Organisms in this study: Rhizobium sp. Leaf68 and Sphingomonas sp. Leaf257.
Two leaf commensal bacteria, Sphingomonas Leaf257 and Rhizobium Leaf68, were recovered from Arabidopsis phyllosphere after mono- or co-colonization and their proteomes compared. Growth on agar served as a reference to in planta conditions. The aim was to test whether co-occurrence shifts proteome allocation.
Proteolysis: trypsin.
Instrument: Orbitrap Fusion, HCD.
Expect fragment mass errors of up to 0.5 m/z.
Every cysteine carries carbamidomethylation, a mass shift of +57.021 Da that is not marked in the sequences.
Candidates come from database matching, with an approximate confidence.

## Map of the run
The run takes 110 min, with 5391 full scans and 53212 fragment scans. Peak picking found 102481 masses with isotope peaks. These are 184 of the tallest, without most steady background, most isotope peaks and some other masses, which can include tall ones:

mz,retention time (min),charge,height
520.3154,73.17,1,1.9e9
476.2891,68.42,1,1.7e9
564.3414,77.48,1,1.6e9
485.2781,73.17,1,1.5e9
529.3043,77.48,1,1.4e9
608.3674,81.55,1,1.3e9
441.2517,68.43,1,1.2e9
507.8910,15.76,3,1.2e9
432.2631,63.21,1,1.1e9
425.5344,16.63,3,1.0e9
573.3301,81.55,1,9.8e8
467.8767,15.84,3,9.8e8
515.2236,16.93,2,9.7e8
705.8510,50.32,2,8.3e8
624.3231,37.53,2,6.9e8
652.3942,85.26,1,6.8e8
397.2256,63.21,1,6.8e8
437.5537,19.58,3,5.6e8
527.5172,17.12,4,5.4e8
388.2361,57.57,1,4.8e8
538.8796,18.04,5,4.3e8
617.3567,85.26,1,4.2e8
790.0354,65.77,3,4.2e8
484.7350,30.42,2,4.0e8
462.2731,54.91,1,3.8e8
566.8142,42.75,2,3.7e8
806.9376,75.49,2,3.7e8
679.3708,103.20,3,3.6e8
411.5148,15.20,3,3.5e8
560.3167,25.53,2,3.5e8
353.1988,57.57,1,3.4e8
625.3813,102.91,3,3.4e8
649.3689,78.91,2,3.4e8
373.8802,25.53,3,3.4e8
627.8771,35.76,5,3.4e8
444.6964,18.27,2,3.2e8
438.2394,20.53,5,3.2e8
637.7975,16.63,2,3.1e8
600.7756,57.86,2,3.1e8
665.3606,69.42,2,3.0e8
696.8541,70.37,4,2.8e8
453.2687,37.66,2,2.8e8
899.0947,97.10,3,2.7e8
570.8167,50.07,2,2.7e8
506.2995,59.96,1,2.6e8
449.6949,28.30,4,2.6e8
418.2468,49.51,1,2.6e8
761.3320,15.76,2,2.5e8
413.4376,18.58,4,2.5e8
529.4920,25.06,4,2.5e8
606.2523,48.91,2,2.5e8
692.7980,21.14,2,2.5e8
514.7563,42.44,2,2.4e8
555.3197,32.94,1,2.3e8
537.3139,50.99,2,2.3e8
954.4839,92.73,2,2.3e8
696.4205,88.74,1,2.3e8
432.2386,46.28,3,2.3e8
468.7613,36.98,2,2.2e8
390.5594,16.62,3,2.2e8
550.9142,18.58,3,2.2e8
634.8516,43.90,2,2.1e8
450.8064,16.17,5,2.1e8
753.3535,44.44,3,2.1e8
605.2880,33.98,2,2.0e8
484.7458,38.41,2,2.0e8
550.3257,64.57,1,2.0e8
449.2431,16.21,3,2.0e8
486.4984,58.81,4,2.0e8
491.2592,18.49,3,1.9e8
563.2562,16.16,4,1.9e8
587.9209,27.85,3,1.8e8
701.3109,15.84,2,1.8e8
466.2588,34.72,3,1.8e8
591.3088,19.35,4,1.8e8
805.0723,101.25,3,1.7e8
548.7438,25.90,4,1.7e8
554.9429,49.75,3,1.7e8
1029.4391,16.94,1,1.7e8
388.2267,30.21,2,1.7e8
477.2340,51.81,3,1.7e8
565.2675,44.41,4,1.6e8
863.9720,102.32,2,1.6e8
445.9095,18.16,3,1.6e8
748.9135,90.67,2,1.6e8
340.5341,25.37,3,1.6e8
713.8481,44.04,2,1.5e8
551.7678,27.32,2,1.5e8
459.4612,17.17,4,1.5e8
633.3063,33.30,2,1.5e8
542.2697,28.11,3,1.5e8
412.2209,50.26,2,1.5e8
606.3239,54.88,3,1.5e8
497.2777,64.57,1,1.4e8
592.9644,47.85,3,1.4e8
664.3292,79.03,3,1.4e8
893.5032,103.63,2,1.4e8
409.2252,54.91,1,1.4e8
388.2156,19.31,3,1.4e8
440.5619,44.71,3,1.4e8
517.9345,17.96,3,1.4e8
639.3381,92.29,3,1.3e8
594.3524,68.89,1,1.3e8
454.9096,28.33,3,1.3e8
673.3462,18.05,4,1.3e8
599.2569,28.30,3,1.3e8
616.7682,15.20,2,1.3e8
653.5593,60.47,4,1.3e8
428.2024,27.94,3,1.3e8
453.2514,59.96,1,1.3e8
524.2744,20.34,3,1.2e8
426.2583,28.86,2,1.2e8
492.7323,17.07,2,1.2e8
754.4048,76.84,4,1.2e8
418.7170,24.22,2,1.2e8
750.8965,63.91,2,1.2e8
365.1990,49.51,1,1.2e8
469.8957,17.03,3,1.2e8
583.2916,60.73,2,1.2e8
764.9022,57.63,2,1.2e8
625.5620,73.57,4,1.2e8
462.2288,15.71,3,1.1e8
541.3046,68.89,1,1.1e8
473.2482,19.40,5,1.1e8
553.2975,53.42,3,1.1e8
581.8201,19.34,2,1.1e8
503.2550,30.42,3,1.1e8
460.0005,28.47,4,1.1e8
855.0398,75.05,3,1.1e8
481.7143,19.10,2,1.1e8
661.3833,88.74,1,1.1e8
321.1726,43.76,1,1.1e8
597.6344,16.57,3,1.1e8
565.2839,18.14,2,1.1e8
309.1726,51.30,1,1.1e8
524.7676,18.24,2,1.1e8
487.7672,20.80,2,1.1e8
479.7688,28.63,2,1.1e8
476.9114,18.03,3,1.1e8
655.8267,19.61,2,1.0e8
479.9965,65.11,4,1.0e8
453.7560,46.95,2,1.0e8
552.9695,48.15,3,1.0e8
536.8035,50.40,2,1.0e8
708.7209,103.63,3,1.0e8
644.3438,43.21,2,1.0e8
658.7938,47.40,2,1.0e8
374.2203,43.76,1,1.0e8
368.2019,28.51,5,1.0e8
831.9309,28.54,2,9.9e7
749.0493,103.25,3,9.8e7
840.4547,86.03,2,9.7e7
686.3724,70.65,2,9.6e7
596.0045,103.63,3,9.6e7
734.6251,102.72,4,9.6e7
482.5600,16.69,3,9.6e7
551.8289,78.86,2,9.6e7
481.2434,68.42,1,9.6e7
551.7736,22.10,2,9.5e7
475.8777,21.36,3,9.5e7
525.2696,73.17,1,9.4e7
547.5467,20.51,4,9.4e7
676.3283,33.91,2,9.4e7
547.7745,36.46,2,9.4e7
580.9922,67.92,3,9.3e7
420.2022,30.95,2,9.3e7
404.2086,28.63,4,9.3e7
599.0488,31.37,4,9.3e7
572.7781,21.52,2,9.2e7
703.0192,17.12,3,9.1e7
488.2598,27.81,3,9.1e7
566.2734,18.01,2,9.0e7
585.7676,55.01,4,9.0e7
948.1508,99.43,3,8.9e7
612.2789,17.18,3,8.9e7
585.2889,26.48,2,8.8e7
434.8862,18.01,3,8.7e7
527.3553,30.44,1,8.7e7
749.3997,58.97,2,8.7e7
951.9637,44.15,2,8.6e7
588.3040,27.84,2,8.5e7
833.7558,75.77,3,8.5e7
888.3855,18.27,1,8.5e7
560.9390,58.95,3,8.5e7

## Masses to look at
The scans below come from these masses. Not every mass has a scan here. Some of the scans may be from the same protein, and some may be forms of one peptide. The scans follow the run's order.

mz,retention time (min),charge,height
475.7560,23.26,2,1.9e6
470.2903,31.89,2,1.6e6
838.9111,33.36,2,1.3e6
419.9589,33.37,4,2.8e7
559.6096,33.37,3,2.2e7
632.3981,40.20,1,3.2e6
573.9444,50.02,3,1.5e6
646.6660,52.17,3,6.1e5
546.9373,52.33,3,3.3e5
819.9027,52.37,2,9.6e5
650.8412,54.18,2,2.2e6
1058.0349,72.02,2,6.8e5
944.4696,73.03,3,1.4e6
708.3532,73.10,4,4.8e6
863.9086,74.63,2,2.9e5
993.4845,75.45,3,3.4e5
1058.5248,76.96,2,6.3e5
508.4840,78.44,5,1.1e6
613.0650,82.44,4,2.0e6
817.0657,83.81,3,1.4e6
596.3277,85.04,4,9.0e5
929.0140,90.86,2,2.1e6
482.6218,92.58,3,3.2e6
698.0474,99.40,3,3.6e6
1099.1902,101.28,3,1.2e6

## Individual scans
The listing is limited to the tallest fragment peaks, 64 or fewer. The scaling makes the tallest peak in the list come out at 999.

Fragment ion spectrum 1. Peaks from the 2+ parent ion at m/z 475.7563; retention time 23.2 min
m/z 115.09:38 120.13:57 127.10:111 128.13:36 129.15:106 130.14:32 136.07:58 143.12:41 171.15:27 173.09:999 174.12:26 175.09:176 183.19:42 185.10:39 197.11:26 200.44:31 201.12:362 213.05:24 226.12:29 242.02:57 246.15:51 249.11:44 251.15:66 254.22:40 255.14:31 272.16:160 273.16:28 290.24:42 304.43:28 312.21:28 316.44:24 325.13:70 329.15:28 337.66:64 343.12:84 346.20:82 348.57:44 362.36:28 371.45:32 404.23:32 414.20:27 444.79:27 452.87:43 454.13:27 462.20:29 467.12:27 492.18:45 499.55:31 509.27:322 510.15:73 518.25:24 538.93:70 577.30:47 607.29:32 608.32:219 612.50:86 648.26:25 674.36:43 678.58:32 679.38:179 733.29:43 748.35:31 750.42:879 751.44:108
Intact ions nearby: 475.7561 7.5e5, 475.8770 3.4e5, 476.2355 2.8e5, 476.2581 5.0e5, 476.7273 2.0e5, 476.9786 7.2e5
Explained peaks: imm Y 136.07; a2+ 173.09; y1+ 175.09; b2-H2O+ 183.19; b2+ 201.12; b3-H2O+ 254.22; b3+ 272.16; b4-H2O+ 325.13; y3-NH3+ 329.15; b4+ 343.12; y3+ 346.20; y4-NH3+ 492.18; y4+ 509.27; y4+ M+1 510.15; y5+ 608.32; y6+ 679.38; y7+ 750.42; y7+ M+1 751.44
Matches:
1. TVAAVYGNR (confident, 99%)
From: Endolytic murein transglycosylase (mltG, A0A7Y7QS83, Sphingomonas sanguinis)

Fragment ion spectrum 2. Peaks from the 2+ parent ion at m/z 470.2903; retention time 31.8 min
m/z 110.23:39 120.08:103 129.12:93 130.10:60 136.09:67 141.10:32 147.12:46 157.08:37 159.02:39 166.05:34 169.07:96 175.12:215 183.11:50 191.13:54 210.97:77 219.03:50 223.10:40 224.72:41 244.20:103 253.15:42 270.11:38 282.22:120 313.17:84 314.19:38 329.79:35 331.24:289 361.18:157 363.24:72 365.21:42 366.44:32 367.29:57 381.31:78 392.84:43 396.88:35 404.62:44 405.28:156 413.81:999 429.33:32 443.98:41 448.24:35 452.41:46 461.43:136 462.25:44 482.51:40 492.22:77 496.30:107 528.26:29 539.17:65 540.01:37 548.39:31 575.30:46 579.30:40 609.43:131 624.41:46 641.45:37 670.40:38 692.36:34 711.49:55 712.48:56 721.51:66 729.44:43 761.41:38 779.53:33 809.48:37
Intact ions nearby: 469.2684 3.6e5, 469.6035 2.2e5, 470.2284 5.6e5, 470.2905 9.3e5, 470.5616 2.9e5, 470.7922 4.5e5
Explained peaks: y1-H2O+ 157.08; y1+ 175.12; a2+ 183.11; b3+ 282.22; y2-H2O+ 313.17; y2+ 331.24; a4+ 367.29; y7++ 413.81; p-H2O++ 461.43; y4-NH3+ 528.26; b6+ 609.43; y6-H2O+ 711.49; y6+ 729.44; y7-NH3+ 809.48
Matches:
1. IPALVDRR (likely, 80%)
2. another sequence or form (unlikely, 20%)
From: Glutathione-dependent disulfide-bond oxidoreductase (yghU, A0ABU5LNI4, Sphingomonas sanguinis), if the peptide is right

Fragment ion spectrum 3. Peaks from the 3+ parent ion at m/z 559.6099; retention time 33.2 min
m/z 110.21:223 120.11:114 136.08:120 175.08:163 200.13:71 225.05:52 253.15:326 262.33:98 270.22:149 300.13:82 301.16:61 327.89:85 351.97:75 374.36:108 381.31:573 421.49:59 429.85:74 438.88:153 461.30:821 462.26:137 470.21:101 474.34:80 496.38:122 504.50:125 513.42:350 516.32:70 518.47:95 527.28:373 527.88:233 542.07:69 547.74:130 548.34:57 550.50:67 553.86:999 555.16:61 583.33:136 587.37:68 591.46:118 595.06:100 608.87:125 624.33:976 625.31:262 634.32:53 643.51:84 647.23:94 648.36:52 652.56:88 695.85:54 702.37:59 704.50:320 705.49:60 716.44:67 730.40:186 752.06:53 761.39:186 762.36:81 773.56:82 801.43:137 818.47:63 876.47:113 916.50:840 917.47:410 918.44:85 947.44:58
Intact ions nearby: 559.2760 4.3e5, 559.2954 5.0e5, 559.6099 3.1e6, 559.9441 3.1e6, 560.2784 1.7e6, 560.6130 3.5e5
Explained peaks: imm H 110.21; imm F 120.11; imm Y 136.08; y1+ 175.08; b2-NH3+ 253.15; b2+ 270.22; y3+ 374.36; y6++ 381.31; y7++ 438.88; y4+ 461.30; y4+ M+1 462.26; y12+++ 470.21; y8++ 474.34; b4+ 496.38; b9-H2O++ 518.47; b9++ 527.28; y9++ 547.74; p-H2O+++ 553.86; b5+ 583.33; y10++ 591.46; b10++ 608.87; y5+ 624.33; y5+ M+1 625.31; b11-H2O++ 643.51; b11++ 652.56; a6+ 702.37; y12++ 704.50; b12++ 716.44; b6+ 730.40; b13++ 752.06; y6+ 761.39; y6+ M+1 762.36; y13-H2O++ 773.56; b7+ 801.43; y7+ 876.47; b8+ 916.50; b8+ M+1 917.47; y8+ 947.44
Matches:
1. LRPESFADHYSQAR (confident, 99%)
From: Catalase (A4A59_04300, A0A154IAF2, Rhizobium leguminosarum)

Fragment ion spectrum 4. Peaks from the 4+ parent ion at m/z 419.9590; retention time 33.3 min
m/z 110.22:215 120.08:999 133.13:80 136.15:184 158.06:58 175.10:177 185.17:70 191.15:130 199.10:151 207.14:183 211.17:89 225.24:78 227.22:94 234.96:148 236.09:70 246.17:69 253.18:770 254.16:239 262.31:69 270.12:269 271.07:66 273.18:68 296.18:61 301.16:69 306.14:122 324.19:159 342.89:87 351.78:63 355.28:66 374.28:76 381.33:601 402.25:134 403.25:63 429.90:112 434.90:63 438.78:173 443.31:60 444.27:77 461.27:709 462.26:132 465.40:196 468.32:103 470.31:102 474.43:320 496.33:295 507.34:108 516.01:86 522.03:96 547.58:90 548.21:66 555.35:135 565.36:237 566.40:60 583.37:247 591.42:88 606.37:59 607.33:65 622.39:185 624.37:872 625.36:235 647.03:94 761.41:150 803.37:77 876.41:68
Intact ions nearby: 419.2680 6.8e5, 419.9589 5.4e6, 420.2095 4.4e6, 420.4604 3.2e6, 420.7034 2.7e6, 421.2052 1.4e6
Same neutral mass as scan 3, in a different charge state and at about the same time. Shared peaks include scan 3's y4+, y5+, y6+, y6++, y7+, y7++, y8++ and y10++.
Explained peaks: imm H 110.22; imm F 120.08; imm Y 136.15; y1-NH3+ 158.06; y1+ 175.10; y2+ 246.17; b2-NH3+ 253.18; b2+ 270.12; y3+ 374.28; y6++ 381.33; y7++ 438.78; y4-H2O+ 443.31; y4-NH3+ 444.27; y4+ 461.27; y4+ M+1 462.26; y8-H2O++ 465.40; a4+ 468.32; y8++ 474.43; b4+ 496.33; a5+ 555.35; b5-H2O+ 565.36; b5+ 583.37; y10++ 591.42; y5-H2O+ 606.37; y5-NH3+ 607.33; y5+ 624.37; y5+ M+1 625.36; y6+ 761.41; y7+ 876.41
Matches:
1. LRPESFADHYSQAR (confident, 99%)
From: Catalase (A4A59_04300, A0A154IAF2, Rhizobium leguminosarum)

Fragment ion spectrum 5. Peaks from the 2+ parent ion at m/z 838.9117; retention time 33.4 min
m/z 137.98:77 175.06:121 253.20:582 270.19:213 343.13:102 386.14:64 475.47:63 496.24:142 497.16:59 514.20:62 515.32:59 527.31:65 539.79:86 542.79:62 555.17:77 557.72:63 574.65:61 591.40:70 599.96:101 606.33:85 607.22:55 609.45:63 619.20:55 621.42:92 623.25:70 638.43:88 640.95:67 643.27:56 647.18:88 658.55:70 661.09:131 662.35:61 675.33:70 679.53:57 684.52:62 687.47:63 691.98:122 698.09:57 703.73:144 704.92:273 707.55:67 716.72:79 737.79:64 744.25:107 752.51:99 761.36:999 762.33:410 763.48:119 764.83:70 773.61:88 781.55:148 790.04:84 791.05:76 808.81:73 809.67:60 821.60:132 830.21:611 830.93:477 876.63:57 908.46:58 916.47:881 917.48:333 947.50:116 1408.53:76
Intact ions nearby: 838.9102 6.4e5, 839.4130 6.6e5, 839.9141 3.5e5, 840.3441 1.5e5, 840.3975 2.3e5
The same neutral mass as scan 3, in a different charge state and at about the same time. Shared peaks include that scan's b2+, b4+, b8+, y1+, y6+, y8+ and y10++.
Explained peaks: y1+ 175.06; b2-NH3+ 253.20; b2+ 270.19; b4+ 496.24; b4+ M+1 497.16; y10++ 591.40; b10-H2O++ 599.96; y5-H2O+ 606.33; y6-NH3+ 744.25; y6+ 761.36; y6+ M+1 762.33; p-H2O++ 830.21; b8+ 916.47; b8+ M+1 917.48; y8+ 947.50
Matches:
1. LRPESFADHYSQAR (confident, 99%)
From: Catalase (A4A59_04300, A0A154IAF2, Rhizobium leguminosarum)

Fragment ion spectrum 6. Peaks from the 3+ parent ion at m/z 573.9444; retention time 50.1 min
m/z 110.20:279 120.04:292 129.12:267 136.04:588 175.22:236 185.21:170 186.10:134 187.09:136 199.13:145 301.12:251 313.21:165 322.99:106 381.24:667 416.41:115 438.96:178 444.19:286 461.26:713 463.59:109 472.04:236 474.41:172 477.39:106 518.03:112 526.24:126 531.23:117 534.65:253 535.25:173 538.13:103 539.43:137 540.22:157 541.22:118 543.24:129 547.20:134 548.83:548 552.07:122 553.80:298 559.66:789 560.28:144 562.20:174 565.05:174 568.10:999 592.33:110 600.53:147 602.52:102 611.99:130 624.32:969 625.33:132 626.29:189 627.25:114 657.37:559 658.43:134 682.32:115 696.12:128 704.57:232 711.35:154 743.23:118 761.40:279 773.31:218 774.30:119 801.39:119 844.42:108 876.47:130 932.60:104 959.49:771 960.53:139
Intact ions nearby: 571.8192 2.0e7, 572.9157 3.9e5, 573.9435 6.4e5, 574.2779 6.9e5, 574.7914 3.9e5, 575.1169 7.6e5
Compared with scan 5, this peptide measures about 43.00 Da heavier. The peaks in common include that scan's y1+ and y6+. Moved by the same mass: scan 5's b2+ to 313.21, b8+ to 959.49.
Explained peaks: imm H 110.20; imm F 120.04; a1+ 129.12; imm Y 136.04; y1+ 175.22; b2+ 313.21; y6++ 381.24; y7++ 438.96; y4-NH3+ 444.19; y4+ 461.26; y8++ 474.41; b9++ 548.83; p-H2O+++ 568.10; y5+ 624.32; y5+ M+1 625.33; b5+ 626.29; y12++ 704.57; y6+ 761.40; b6+ or b13++ 773.31; b7+ 844.42; y7+ 876.47; b8+ 959.49; b8+ M+1 960.53
Matches:
1. [+43.0058]-LRPESFADHYSQAR (likely, 70%)
2. another sequence or form (unlikely, 30%)
From: Catalase (A4A59_04300, A0A154IAF2, Rhizobium leguminosarum), if the peptide is right

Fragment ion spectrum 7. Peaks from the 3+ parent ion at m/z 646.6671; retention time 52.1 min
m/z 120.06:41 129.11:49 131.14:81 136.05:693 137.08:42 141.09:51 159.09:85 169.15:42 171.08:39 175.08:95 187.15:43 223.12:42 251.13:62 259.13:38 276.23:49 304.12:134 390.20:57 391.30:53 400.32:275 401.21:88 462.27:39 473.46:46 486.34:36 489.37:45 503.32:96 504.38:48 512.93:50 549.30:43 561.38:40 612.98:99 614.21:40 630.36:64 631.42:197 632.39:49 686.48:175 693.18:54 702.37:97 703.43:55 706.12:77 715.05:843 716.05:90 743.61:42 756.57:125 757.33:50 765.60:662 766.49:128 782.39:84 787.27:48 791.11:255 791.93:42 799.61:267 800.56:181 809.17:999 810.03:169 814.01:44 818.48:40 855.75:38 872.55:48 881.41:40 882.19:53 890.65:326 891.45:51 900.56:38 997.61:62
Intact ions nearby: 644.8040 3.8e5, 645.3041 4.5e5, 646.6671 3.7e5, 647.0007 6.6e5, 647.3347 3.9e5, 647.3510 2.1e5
Explained peaks: imm F 120.06; a2+ 131.14; imm Y 136.05; b2-H2O+ 141.09; b2+ 159.09; y1+ 175.08; y2-NH3+ 259.13; y2+ 276.23; b3-H2O+ 304.12; y3+ 390.20; y7++ 400.32; y4-NH3+ 486.34; y4+ 503.32; b6-H2O+ 549.30; y11++ 612.98; y5+ 631.42; y5+ M+1 632.39; y12++ 686.48; y6+ 702.37; y6+ M+1 703.43; y13++ 715.05; y14-H2O++ 756.57; y14++ 765.60; y7-NH3+ 782.39; y15++ 809.17; y16++ 890.65; y8+ 900.56; y9+ 997.61
Matches:
1. GTYSTGFRAPTPAQLNTR (confident, 99%)
From: TonB-dependent receptor (N4G62_03645, A0ABU5LMH5, Sphingomonas sanguinis)

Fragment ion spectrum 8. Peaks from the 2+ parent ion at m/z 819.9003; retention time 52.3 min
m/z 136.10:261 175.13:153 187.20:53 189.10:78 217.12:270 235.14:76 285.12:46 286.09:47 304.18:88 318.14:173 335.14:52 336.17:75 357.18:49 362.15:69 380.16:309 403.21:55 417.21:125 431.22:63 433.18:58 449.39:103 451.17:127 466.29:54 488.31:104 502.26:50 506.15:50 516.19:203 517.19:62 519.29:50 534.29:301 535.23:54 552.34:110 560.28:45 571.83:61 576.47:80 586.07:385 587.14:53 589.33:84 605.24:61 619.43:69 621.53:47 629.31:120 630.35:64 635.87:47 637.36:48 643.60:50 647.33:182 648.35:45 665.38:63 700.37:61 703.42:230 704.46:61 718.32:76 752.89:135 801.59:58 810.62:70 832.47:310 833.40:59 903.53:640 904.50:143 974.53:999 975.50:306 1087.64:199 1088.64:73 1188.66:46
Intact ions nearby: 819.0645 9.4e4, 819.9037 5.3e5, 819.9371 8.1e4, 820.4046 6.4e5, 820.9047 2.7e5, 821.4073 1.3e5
Explained peaks: imm Y 136.10; y1+ 175.13; a2+ 189.10; b2+ 217.12; y2-H2O+ 286.09; y2+ 304.18; b3-H2O+ 362.15; b3+ 380.16; y3+ 417.21; b4-H2O+ 433.18; b4+ 451.17; y4+ 488.31; b5-H2O+ 534.29; b5-H2O+ M+1 535.23; b5+ 552.34; y11-H2O++ 586.07; y5+ 589.33; a6+ 637.36; b6-H2O+ 647.33; b6+ 665.38; y6+ 703.42; y6+ M+1 704.46; b7-H2O+ 718.32; y7+ 832.47; y7+ M+1 833.40; y8+ 903.53; y8+ M+1 904.50; y9+ 974.53; y9+ M+1 975.50; y10+ 1087.64; y10+ M+1 1088.64; y11+ 1188.66
Matches:
1. SEYATIAAENTALER (confident, 99%)
From: Secreted (Periplasmic)-like protein (HKX05_11615, A0A7Y7QUS1, Sphingomonas sanguinis)

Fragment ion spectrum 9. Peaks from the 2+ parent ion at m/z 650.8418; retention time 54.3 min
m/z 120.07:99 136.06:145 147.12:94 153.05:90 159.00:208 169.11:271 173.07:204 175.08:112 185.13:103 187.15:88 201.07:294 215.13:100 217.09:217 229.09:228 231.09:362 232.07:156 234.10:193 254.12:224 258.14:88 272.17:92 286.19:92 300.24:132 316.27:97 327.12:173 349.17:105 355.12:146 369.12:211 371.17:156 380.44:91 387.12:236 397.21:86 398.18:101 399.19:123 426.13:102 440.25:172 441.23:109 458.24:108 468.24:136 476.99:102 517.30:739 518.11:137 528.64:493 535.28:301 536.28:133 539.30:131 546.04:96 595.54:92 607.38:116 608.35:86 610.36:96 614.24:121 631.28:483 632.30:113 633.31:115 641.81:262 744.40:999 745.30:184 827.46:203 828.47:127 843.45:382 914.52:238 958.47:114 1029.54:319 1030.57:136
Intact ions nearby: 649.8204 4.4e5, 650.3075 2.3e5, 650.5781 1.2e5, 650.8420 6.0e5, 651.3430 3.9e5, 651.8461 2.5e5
Explained peaks: y1+ 147.12; b2+ 159.00; y2-NH3+ 217.09; y2+ 234.10; b3-H2O+ 254.12; b3+ 272.17; y6++ 316.27; y3+ 349.17; b4-H2O+ 369.12; b4+ 387.12; b5-H2O+ 440.25; b5+ 458.24; y5+ 517.30; y5+ M+1 518.11; b6-H2O+ 539.30; y6-NH3+ 614.24; y6+ 631.28; y6+ M+1 632.30; p-H2O++ 641.81; y7+ 744.40; y7+ M+1 745.30; y8+ 843.45; y9+ 914.52; y10+ 1029.54; y10+ M+1 1030.57
Matches:
1. ASIDAVLNPADSK (confident, 99%)
From: Endolytic murein transglycosylase (mltG, A0A7Y7QS83, Sphingomonas sanguinis)

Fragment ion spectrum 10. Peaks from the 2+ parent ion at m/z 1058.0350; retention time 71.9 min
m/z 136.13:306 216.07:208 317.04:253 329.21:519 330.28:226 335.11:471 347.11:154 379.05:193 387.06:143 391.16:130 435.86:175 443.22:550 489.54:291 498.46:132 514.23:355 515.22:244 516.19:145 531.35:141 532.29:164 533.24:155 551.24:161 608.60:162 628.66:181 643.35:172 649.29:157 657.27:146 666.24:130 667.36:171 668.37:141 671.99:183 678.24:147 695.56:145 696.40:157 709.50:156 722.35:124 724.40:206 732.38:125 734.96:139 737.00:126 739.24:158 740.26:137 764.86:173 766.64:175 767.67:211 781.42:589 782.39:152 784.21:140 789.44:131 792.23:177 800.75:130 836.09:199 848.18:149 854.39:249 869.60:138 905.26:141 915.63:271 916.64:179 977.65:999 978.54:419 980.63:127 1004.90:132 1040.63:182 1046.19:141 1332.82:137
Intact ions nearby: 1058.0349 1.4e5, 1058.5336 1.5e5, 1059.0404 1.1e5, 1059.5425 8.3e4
Explained peaks: imm Y 136.13; b3-H2O+ 317.04; y3+ 329.21; b3+ 335.11; y4+ 443.22; y10++ 489.54; y5+ 514.23; b5-H2O+ 532.29; y7+ 724.40; y8+ 781.42; y8+ M+1 782.39; b7+ 784.21; b8-NH3+ 854.39; y10+ 977.65; y10+ M+1 978.54
Matches:
1. NGYNTYASPGLPVGPIANPGR (probable, 90%)
From: Endolytic murein transglycosylase (mltG, A0A7Y7QS83, Sphingomonas sanguinis)

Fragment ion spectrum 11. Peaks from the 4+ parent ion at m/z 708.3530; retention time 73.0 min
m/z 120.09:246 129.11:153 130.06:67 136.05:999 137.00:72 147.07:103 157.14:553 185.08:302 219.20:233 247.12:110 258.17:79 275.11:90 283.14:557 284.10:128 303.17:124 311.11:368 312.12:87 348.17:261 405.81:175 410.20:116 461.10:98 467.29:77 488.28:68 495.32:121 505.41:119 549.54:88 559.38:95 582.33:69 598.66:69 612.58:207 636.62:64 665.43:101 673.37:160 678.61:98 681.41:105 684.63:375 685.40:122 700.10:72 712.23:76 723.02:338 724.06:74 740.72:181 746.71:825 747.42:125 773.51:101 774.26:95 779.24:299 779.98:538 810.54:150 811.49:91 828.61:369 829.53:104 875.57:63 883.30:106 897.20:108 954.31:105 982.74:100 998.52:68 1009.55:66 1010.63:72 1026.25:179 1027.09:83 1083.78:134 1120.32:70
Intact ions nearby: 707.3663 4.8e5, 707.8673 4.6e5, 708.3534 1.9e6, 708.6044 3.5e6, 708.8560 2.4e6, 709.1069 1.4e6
Explained peaks: imm F 120.09; y1-H2O+ 129.11; imm Y 136.05; y1+ 147.07; a2+ 157.14; b2+ 185.08; y2-NH3+ 258.17; y2+ 275.11; b3+ 348.17; y7++ 405.81; a4+ 467.29; y4+ 488.28; b4+ 495.32; y9++ 505.41; y5+ 559.38; y11++ 612.58; y18+++ 636.62; b6+ or y19+++ 665.43; y6+ 673.37; y20+++ 684.63; y21+++ 723.02; b15++ or y22+++ 746.71; y7+ 810.54; y7+ M+1 811.49; y15++ 828.61; y16++ 897.20; y18++ 954.31; y9+ 1009.55; y20++ 1026.25; y21++ 1083.78
Matches:
1. ALYFVADGSGGHVFADTLAQHNANVQK (confident, 99%)
From: a variant or close relative of Endolytic murein transglycosylase (mltG, A0A7Y7QS83, Sphingomonas sanguinis)

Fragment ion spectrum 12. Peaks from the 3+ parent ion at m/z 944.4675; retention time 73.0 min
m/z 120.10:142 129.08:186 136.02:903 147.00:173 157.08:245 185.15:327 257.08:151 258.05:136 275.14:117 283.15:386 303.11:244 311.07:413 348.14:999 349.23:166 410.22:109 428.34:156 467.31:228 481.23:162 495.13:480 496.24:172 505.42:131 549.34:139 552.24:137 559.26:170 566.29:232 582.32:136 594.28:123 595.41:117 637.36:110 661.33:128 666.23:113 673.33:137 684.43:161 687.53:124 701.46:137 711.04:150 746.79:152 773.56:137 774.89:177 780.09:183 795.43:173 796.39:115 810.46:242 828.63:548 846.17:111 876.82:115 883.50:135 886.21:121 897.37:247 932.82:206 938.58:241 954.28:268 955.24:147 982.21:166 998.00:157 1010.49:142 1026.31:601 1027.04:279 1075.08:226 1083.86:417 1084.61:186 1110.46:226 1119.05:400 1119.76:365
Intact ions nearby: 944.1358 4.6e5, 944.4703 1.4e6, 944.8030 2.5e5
Explained peaks: imm F 120.10; imm Y 136.02; y1+ 147.00; a2+ 157.08; b2+ 185.15; y2-H2O+ 257.08; y2+ 275.14; b3+ 348.14; b4+ 495.13; b4+ M+1 496.24; y5+ 559.26; b5+ 594.28; y6+ 673.33; b15++ or y22+++ 746.79; b16-H2O++ 795.43; y7+ 810.46; y15++ or y24+++ 828.63; y16++ 897.37; y19++ 998.00; y9+ 1010.49; y20++ 1026.31; y21++ 1083.86; y22++ 1119.76
Matches:
1. ALYFVADGSGGHVFADTLAEHNANVQK (confident, 99%)
From: Endolytic murein transglycosylase (mltG, A0A7Y7QS83, Sphingomonas sanguinis)

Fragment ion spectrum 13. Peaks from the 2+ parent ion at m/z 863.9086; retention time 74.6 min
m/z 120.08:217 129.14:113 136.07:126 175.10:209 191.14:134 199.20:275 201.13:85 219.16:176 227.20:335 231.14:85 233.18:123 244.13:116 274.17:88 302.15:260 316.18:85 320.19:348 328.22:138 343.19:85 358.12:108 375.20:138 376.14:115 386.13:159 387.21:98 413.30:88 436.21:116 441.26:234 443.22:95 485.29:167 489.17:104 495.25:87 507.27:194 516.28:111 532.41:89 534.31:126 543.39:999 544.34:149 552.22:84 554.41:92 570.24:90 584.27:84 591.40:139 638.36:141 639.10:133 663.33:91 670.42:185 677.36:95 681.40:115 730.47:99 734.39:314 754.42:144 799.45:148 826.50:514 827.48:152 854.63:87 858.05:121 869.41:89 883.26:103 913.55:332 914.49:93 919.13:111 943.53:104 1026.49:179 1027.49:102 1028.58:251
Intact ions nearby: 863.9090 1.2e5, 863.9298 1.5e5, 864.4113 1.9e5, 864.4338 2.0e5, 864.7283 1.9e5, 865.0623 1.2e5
Explained peaks: imm F 120.08; y1+ 175.10; a2+ 191.14; b2-H2O+ 201.13; b2+ 219.16; y2+ 274.17; b3-H2O+ 302.15; b3+ 320.19; y3+ 375.20; b5-H2O+ 534.31; y5+ 543.39; y5+ M+1 544.34; b5+ 552.22; y12++ 639.10; b6-H2O+ 681.40; y8+ 826.50; y8+ M+1 827.48; y9+ 913.55; y9+ M+1 914.49; y10+ 1028.58
Matches:
1. AFTMTFDSPADPATVR (confident, 99%)
From: Lipoprotein (N4G62_08570, A0ABU5LQ81, Sphingomonas sanguinis)

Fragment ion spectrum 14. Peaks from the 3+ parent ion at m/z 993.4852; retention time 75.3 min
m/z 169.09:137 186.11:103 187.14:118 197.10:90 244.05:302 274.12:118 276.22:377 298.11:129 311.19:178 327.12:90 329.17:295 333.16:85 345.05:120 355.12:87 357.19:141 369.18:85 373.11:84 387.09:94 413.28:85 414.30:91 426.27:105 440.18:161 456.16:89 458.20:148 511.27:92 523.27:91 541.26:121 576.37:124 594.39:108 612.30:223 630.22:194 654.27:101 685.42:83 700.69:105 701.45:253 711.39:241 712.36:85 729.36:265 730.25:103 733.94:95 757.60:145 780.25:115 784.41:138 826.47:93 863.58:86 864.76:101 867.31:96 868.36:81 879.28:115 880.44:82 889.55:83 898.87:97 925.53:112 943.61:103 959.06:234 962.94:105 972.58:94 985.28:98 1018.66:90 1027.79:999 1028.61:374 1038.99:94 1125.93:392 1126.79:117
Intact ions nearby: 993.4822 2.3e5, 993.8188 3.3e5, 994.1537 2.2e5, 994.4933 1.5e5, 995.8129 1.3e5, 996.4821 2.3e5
Explained peaks: b2-H2O+ 169.09; b2+ 187.14; b3+ 244.05; y2+ 276.22; a4+ 329.17; b4+ 357.19; b5+ 458.20; y5+ 576.37; b7-H2O+ 612.30; b7+ 630.22; b8-H2O+ 711.39; b8-H2O+ M+1 712.36; b8+ 729.36; b8+ M+1 730.25; y13++ 757.60; b9+ 826.47; y7+ 867.31; y16++ 879.28; b10+ 925.53; y17++ 943.61; y19++ 1027.79; y21++ 1125.93
Matches:
1. ADGLTGDVPVPAEGSVLPDSYAYQKGDTR (confident, 99%)
From: Endolytic murein transglycosylase (mltG, A0A7Y7QS83, Sphingomonas sanguinis)

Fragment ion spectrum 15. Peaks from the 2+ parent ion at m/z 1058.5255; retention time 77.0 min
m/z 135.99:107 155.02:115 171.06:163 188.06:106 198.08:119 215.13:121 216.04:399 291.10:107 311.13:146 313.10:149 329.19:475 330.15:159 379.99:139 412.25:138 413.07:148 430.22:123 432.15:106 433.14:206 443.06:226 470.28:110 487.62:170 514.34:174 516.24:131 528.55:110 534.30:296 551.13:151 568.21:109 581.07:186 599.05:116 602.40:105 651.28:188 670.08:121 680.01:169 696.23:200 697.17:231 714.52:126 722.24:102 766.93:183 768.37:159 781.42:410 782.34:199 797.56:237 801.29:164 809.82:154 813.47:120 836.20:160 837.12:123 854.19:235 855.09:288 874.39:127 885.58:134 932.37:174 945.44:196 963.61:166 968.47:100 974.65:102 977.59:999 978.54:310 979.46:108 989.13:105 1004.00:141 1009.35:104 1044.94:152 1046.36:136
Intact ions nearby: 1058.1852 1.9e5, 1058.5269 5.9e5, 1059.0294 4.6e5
Explained peaks: imm Y 135.99; b2-H2O+ 155.02; y2-NH3+ 215.13; y3+ 329.19; b4-H2O+ 432.15; b4-NH3+ 433.14; y5+ 514.34; b5+ 551.13; b6-H2O+ 696.23; b6-NH3+ 697.17; b7-NH3+ 768.37; y8+ 781.42; y8+ M+1 782.34; y10+ 977.59; y10+ M+1 978.54; b10-NH3+ 1009.35
Matches:
1. N[+0.9840]GYNTYASPGLPVGPIANPGR (possible, 45%)
2. NGYN[+0.9840]TYASPGLPVGPIANPGR (unlikely, 10%)
3. another sequence or form (possible, 45%)
From: Endolytic murein transglycosylase (mltG, A0A7Y7QS83, Sphingomonas sanguinis), if the peptide is right

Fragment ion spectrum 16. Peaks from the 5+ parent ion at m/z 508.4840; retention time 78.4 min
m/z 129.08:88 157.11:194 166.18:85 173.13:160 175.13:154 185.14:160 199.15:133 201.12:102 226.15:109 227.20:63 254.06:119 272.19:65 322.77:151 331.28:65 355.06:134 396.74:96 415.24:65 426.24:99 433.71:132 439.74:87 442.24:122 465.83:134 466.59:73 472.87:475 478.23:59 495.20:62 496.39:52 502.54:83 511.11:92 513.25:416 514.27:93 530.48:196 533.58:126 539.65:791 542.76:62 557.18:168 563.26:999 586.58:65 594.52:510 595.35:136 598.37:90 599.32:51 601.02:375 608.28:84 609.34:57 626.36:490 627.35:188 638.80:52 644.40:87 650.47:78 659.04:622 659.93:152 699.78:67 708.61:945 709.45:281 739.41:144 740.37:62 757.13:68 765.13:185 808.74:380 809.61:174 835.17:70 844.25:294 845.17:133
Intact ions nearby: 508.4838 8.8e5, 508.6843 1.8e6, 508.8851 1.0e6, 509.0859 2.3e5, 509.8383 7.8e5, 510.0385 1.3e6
Explained peaks: a2+ or y1-H2O+ 157.11; y2++ 166.18; y1+ 175.13; b2+ 185.14; y5++ 322.77; y2+ 331.28; y7++ 415.24; b4+ 442.24; y8++ 465.83; y12+++ 472.87; b5-H2O+ 495.20; b5+ 513.25; b5+ M+1 514.27; y9++ 530.48; y14+++ 539.65; y15+++ 563.26; y10++ 594.52; a6+ 598.37; y16+++ 601.02; b6-H2O+ 608.28; b6+ 626.36; y5+ 644.40; y11++ 659.04; y12++ 708.61; b7+ 739.41; y13++ 765.13; y14++ 808.74; y15-H2O++ 835.17; y15++ 844.25
Matches:
1. SPQEAIILASIVEKETGKPSERR (confident, 99%)
From: Endolytic murein transglycosylase (mltG, A0A7Y7QS83, Sphingomonas sanguinis)

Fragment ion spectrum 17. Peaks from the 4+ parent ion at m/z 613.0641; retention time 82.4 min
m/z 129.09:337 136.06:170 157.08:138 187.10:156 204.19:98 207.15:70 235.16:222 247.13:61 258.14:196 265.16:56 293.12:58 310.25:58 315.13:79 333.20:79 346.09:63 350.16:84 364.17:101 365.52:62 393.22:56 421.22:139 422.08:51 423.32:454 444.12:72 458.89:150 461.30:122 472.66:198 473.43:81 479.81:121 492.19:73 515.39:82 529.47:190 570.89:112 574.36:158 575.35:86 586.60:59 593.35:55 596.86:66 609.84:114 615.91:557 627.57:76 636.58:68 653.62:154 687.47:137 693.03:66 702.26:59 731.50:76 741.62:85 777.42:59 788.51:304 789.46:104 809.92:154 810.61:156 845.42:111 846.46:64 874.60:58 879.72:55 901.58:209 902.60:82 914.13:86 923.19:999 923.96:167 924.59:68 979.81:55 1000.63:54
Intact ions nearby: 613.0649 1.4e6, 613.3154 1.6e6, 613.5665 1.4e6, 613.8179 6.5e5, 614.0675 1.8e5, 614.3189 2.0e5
Explained peaks: b2+ 129.09; imm Y 136.06; y2-NH3+ 187.10; y2+ 204.19; b3+ 258.14; y3-H2O+ 315.13; y3+ 333.20; a4+ 393.22; b4+ 421.22; b4+ M+1 422.08; y4+ 461.30; b5+ 492.19; y5+ 574.36; y17+++ 615.91; y18+++ or y12-H2O++ 653.62; y6+ 687.47; b7+ 702.26; y14++ 741.62; y7+ 788.51; y7+ M+1 789.46; y15++ 809.92; y16++ 874.60; y8+ 901.58; y8+ M+1 902.60; y17-H2O++ 914.13; y17++ 923.19; y18++ 979.81; y9+ 1000.63
Matches:
1. AGEYAIPEHASAHDVLTLLQEGK (confident, 99%)
From: Endolytic murein transglycosylase (mltG, A0A7Y7QS83, Sphingomonas sanguinis)

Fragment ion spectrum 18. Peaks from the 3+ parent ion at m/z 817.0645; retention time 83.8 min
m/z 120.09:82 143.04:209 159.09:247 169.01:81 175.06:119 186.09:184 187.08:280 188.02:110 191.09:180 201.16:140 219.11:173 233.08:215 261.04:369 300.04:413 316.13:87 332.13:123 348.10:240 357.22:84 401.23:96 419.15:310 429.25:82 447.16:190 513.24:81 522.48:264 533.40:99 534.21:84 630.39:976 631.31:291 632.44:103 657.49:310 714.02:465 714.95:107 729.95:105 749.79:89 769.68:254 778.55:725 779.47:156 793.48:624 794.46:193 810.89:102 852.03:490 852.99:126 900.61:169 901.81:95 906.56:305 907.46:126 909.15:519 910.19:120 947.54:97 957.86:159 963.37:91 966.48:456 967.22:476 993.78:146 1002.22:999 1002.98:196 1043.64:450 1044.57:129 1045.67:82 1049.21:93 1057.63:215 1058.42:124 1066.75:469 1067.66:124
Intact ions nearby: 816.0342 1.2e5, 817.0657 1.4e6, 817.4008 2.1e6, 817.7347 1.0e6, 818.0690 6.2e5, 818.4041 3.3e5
Explained peaks: imm F 120.09; a2+ 159.09; y1+ 175.06; b2+ 187.08; b4-H2O+ 429.25; b4+ 447.16; y9++ 522.48; y5+ 533.40; y6+ 630.39; y6+ M+1 631.31; y12++ 657.49; y13++ 714.02; y14++ 778.55; y7+ 793.48; y7+ M+1 794.46; y15++ 852.03; y8+ 906.56; y8+ M+1 907.46; y16++ 909.15; y17++ 966.48; y18++ 1002.22; y9+ 1043.64; y9+ M+1 1044.57; y19++ 1066.75
Matches:
1. VSMEADNFELNGVHLYPGSTIR (confident, 99%)
From: Lipoprotein (N4G62_08570, A0ABU5LQ81, Sphingomonas sanguinis)

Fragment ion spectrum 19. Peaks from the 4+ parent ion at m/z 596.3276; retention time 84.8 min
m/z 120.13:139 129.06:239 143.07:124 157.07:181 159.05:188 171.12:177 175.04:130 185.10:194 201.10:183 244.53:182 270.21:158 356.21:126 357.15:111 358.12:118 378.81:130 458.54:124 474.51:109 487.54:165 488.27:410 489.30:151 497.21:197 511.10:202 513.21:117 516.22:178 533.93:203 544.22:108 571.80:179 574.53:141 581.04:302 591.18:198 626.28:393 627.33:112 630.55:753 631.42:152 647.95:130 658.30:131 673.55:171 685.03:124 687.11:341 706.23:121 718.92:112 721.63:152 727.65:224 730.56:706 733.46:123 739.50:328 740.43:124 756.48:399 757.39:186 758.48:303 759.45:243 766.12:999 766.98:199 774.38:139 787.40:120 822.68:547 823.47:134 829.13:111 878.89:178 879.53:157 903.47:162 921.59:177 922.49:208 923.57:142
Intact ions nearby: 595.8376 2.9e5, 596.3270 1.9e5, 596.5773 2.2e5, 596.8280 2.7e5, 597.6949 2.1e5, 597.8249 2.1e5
Relative to scan 16, the neutral mass is about 156.10 Da lighter. The peaks in common include that scan's b2+, b5+, b6+, b7+ and y1+. Shifted by that mass, divided by the ion's charge: that scan's y5+ to 488.27 (y4+ here), y11++ to 581.04 (y10++ here), y12++ to 630.55 (y11++ here), y13++ to 687.11 (y12++ here), y14++ to 730.56 (y13++ here).
Explained peaks: y1+ 175.04; b2+ 185.10; y4+ 488.27; y4+ M+1 489.30; b5+ 513.21; y10++ 581.04; b6+ 626.28; b6+ M+1 627.33; y11++ 630.55; y6+ 673.55; y12++ 687.11; y13++ 730.56; b7+ 739.50; y14++ 766.12; y7+ 774.38; y15++ 822.68; y8+ 903.47
Matches:
1. SPQEAIILASIVEKETGKPSER (confident, 99%)
From: Endolytic murein transglycosylase (mltG, A0A7Y7QS83, Sphingomonas sanguinis)

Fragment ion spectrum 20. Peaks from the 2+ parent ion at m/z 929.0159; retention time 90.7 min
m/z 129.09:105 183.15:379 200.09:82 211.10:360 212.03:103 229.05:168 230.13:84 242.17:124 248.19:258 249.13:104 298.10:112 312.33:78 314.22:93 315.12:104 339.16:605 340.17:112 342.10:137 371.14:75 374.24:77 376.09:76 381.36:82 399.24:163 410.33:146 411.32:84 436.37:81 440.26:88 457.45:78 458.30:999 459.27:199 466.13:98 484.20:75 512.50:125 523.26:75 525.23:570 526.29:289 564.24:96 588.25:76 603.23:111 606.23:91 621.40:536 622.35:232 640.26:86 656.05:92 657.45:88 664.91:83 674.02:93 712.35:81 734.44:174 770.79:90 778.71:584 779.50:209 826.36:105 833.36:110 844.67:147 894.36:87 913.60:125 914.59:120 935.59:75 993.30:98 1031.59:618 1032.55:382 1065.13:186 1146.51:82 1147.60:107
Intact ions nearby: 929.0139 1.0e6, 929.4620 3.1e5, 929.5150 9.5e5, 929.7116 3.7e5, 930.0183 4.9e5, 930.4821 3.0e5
Explained peaks: y1-H2O+ 129.09; y2+ 248.19; a4+ 371.14; b4+ 399.24; y4+ 458.30; y4+ M+1 459.27; a5+ 484.20; y5+ 621.40; b6+ 640.26; y6+ 734.44; y14++ 778.71; b8+ 826.36; y9+ 1031.59; y9+ M+1 1032.55
Matches:
1. IGMPLQADPTVIYPITK (confident, 99%)
From: Endolytic murein transglycosylase (mltG, A0A7Y7QS83, Sphingomonas sanguinis)

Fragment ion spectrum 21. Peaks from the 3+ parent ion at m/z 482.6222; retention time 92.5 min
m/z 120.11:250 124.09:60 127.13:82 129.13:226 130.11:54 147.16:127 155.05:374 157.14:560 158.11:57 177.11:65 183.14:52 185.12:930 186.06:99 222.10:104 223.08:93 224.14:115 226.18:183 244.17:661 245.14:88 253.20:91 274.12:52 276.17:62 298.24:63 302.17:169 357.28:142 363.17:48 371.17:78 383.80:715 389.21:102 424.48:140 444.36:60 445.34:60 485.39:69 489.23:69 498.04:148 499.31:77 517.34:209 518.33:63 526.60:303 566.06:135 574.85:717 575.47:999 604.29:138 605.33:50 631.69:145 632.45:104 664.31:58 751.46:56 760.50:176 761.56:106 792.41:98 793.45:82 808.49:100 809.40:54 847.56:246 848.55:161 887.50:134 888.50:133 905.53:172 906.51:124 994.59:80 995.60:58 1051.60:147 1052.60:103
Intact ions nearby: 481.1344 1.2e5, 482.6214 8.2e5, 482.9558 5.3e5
Explained peaks: imm F 120.11; y1-H2O+ 129.13; y1+ 147.16; a2+ 157.14; b2+ 185.12; y2-H2O+ 226.18; y2+ 244.17; b3+ 298.24; y3+ 357.28; b8-H2O++ 363.17; y11+++ 383.80; y8++ 424.48; y4+ 485.39; y9++ 498.04; y10-H2O++ 517.34; y10++ 526.60; y11-H2O++ 566.06; y11++ 574.85; y12++ 631.69; y5+ 632.45; y7+ 760.50; y7+ M+1 761.56; y8+ 847.56; y8+ M+1 848.55; y9+ 994.59; y9+ M+1 995.60; y10+ 1051.60; y10+ M+1 1052.60
Matches:
1. LALPGFSGAFKLPK (confident, 99%)
From: Lipoprotein (N4G62_08570, A0ABU5LQ81, Sphingomonas sanguinis)

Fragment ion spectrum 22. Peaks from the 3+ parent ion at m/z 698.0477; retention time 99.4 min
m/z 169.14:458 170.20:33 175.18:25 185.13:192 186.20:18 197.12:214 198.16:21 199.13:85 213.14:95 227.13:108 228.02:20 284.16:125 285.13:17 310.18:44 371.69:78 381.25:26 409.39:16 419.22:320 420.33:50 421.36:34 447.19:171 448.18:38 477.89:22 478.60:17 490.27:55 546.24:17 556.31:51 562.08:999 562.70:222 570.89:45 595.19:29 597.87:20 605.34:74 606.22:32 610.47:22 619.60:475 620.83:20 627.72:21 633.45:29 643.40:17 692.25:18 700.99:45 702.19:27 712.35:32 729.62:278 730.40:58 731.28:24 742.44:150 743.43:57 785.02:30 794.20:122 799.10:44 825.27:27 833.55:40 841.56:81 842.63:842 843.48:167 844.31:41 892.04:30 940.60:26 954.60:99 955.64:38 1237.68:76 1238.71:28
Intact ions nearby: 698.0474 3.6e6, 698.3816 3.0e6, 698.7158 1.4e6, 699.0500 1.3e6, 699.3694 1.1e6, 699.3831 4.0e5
Explained peaks: y1+ 175.18; a2+ 185.13; b2+ 213.14; b3+ 310.18; y6++ 371.69; b4+ 409.39; y3+ 419.22; y3+ M+1 420.33; y8++ 477.89; y4+ 490.27; y15+++ 562.08; y10++ 570.89; y5+ 605.34; y5+ M+1 606.22; y11-H2O++ 610.47; y11++ 619.60; y12++ 700.99; y13++ 729.62; y6+ 742.44; y6+ M+1 743.43; y14-H2O++ 785.02; y14++ 794.20; y15-H2O++ 833.55; y7+ 841.56; y15++ 842.63; y16++ 892.04; y17++ 940.60; y8+ 954.60; y8+ M+1 955.64; y11+ 1237.68; y11+ M+1 1238.71
Matches:
1. LVPVPEGYPSVLVHDALMR (confident, 99%)
From: Endolytic murein transglycosylase (mltG, A0A7Y7QS83, Sphingomonas sanguinis)

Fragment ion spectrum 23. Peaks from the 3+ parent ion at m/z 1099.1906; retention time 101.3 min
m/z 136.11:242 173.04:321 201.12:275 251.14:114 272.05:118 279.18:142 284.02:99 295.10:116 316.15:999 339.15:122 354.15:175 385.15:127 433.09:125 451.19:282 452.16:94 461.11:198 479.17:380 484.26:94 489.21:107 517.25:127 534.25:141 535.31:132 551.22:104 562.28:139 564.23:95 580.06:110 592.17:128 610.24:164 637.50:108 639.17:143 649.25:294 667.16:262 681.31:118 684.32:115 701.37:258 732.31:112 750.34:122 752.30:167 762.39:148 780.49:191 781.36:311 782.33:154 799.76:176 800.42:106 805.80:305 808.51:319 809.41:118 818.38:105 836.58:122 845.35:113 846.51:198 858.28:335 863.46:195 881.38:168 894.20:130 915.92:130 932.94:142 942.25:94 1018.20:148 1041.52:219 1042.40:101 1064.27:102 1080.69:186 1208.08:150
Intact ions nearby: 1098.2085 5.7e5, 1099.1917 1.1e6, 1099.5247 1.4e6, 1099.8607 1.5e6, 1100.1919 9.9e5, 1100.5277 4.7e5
Explained peaks: none
Matches: unknown

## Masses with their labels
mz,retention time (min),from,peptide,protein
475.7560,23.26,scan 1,TVAAVYGNR,mltG
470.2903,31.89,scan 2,IPALVDRR (uncertain),"yghU, if the peptide is right"
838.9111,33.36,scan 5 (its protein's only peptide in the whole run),LRPESFADHYSQAR,Catalase (A0A154IAF2) (rests on one peptide)
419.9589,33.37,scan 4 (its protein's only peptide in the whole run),LRPESFADHYSQAR,Catalase (A0A154IAF2) (rests on one peptide)
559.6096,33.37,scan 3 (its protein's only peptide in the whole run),LRPESFADHYSQAR,Catalase (A0A154IAF2) (rests on one peptide)
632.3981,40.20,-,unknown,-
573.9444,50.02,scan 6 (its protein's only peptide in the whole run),[+43.0058]-LRPESFADHYSQAR (uncertain),"Catalase (A0A154IAF2), if the peptide is right (rests on one peptide)"
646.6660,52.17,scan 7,GTYSTGFRAPTPAQLNTR,TonB-dependent receptor (A0ABU5LMH5)
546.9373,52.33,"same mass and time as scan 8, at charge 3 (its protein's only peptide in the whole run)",SEYATIAAENTALER,Secreted (Periplasmic)-like protein (A0A7Y7QUS1) (rests on one peptide)
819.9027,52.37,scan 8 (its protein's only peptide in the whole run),SEYATIAAENTALER,Secreted (Periplasmic)-like protein (A0A7Y7QUS1) (rests on one peptide)
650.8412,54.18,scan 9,ASIDAVLNPADSK,mltG
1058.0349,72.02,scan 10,NGYNTYASPGLPVGPIANPGR,mltG
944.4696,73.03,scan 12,ALYFVADGSGGHVFADTLAEHNANVQK,mltG
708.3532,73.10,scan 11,ALYFVADGSGGHVFADTLAQHNANVQK,a variant or close relative of mltG
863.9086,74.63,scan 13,AFTMTFDSPADPATVR,Lipoprotein (A0ABU5LQ81)
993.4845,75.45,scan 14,ADGLTGDVPVPAEGSVLPDSYAYQKGDTR,mltG
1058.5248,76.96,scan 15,N[+0.9840]GYNTYASPGLPVGPIANPGR (only a guess),"mltG, if the peptide is right"
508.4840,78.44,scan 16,SPQEAIILASIVEKETGKPSERR,mltG
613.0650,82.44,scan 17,AGEYAIPEHASAHDVLTLLQEGK,mltG
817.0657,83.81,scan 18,VSMEADNFELNGVHLYPGSTIR,Lipoprotein (A0ABU5LQ81)
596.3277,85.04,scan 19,SPQEAIILASIVEKETGKPSER,mltG
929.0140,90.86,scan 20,IGMPLQADPTVIYPITK,mltG
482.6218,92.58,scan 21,LALPGFSGAFKLPK,Lipoprotein (A0ABU5LQ81)
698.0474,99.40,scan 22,LVPVPEGYPSVLVHDALMR,mltG
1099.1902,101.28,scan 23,unknown,-

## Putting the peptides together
- Scans 1, 9, 10, 11, 12, 14, 16, 17, 19, 20 and 22: 11 peptides of Endolytic murein transglycosylase (mltG, A0A7Y7QS83, Sphingomonas sanguinis) or of its close relatives. Scan 15 may belong here too.
- Scans 13, 18 and 21: 3 peptides of Lipoprotein (N4G62_08570, A0ABU5LQ81, Sphingomonas sanguinis). These scans cover residues 71-106 and 117-132 of its 183 residues.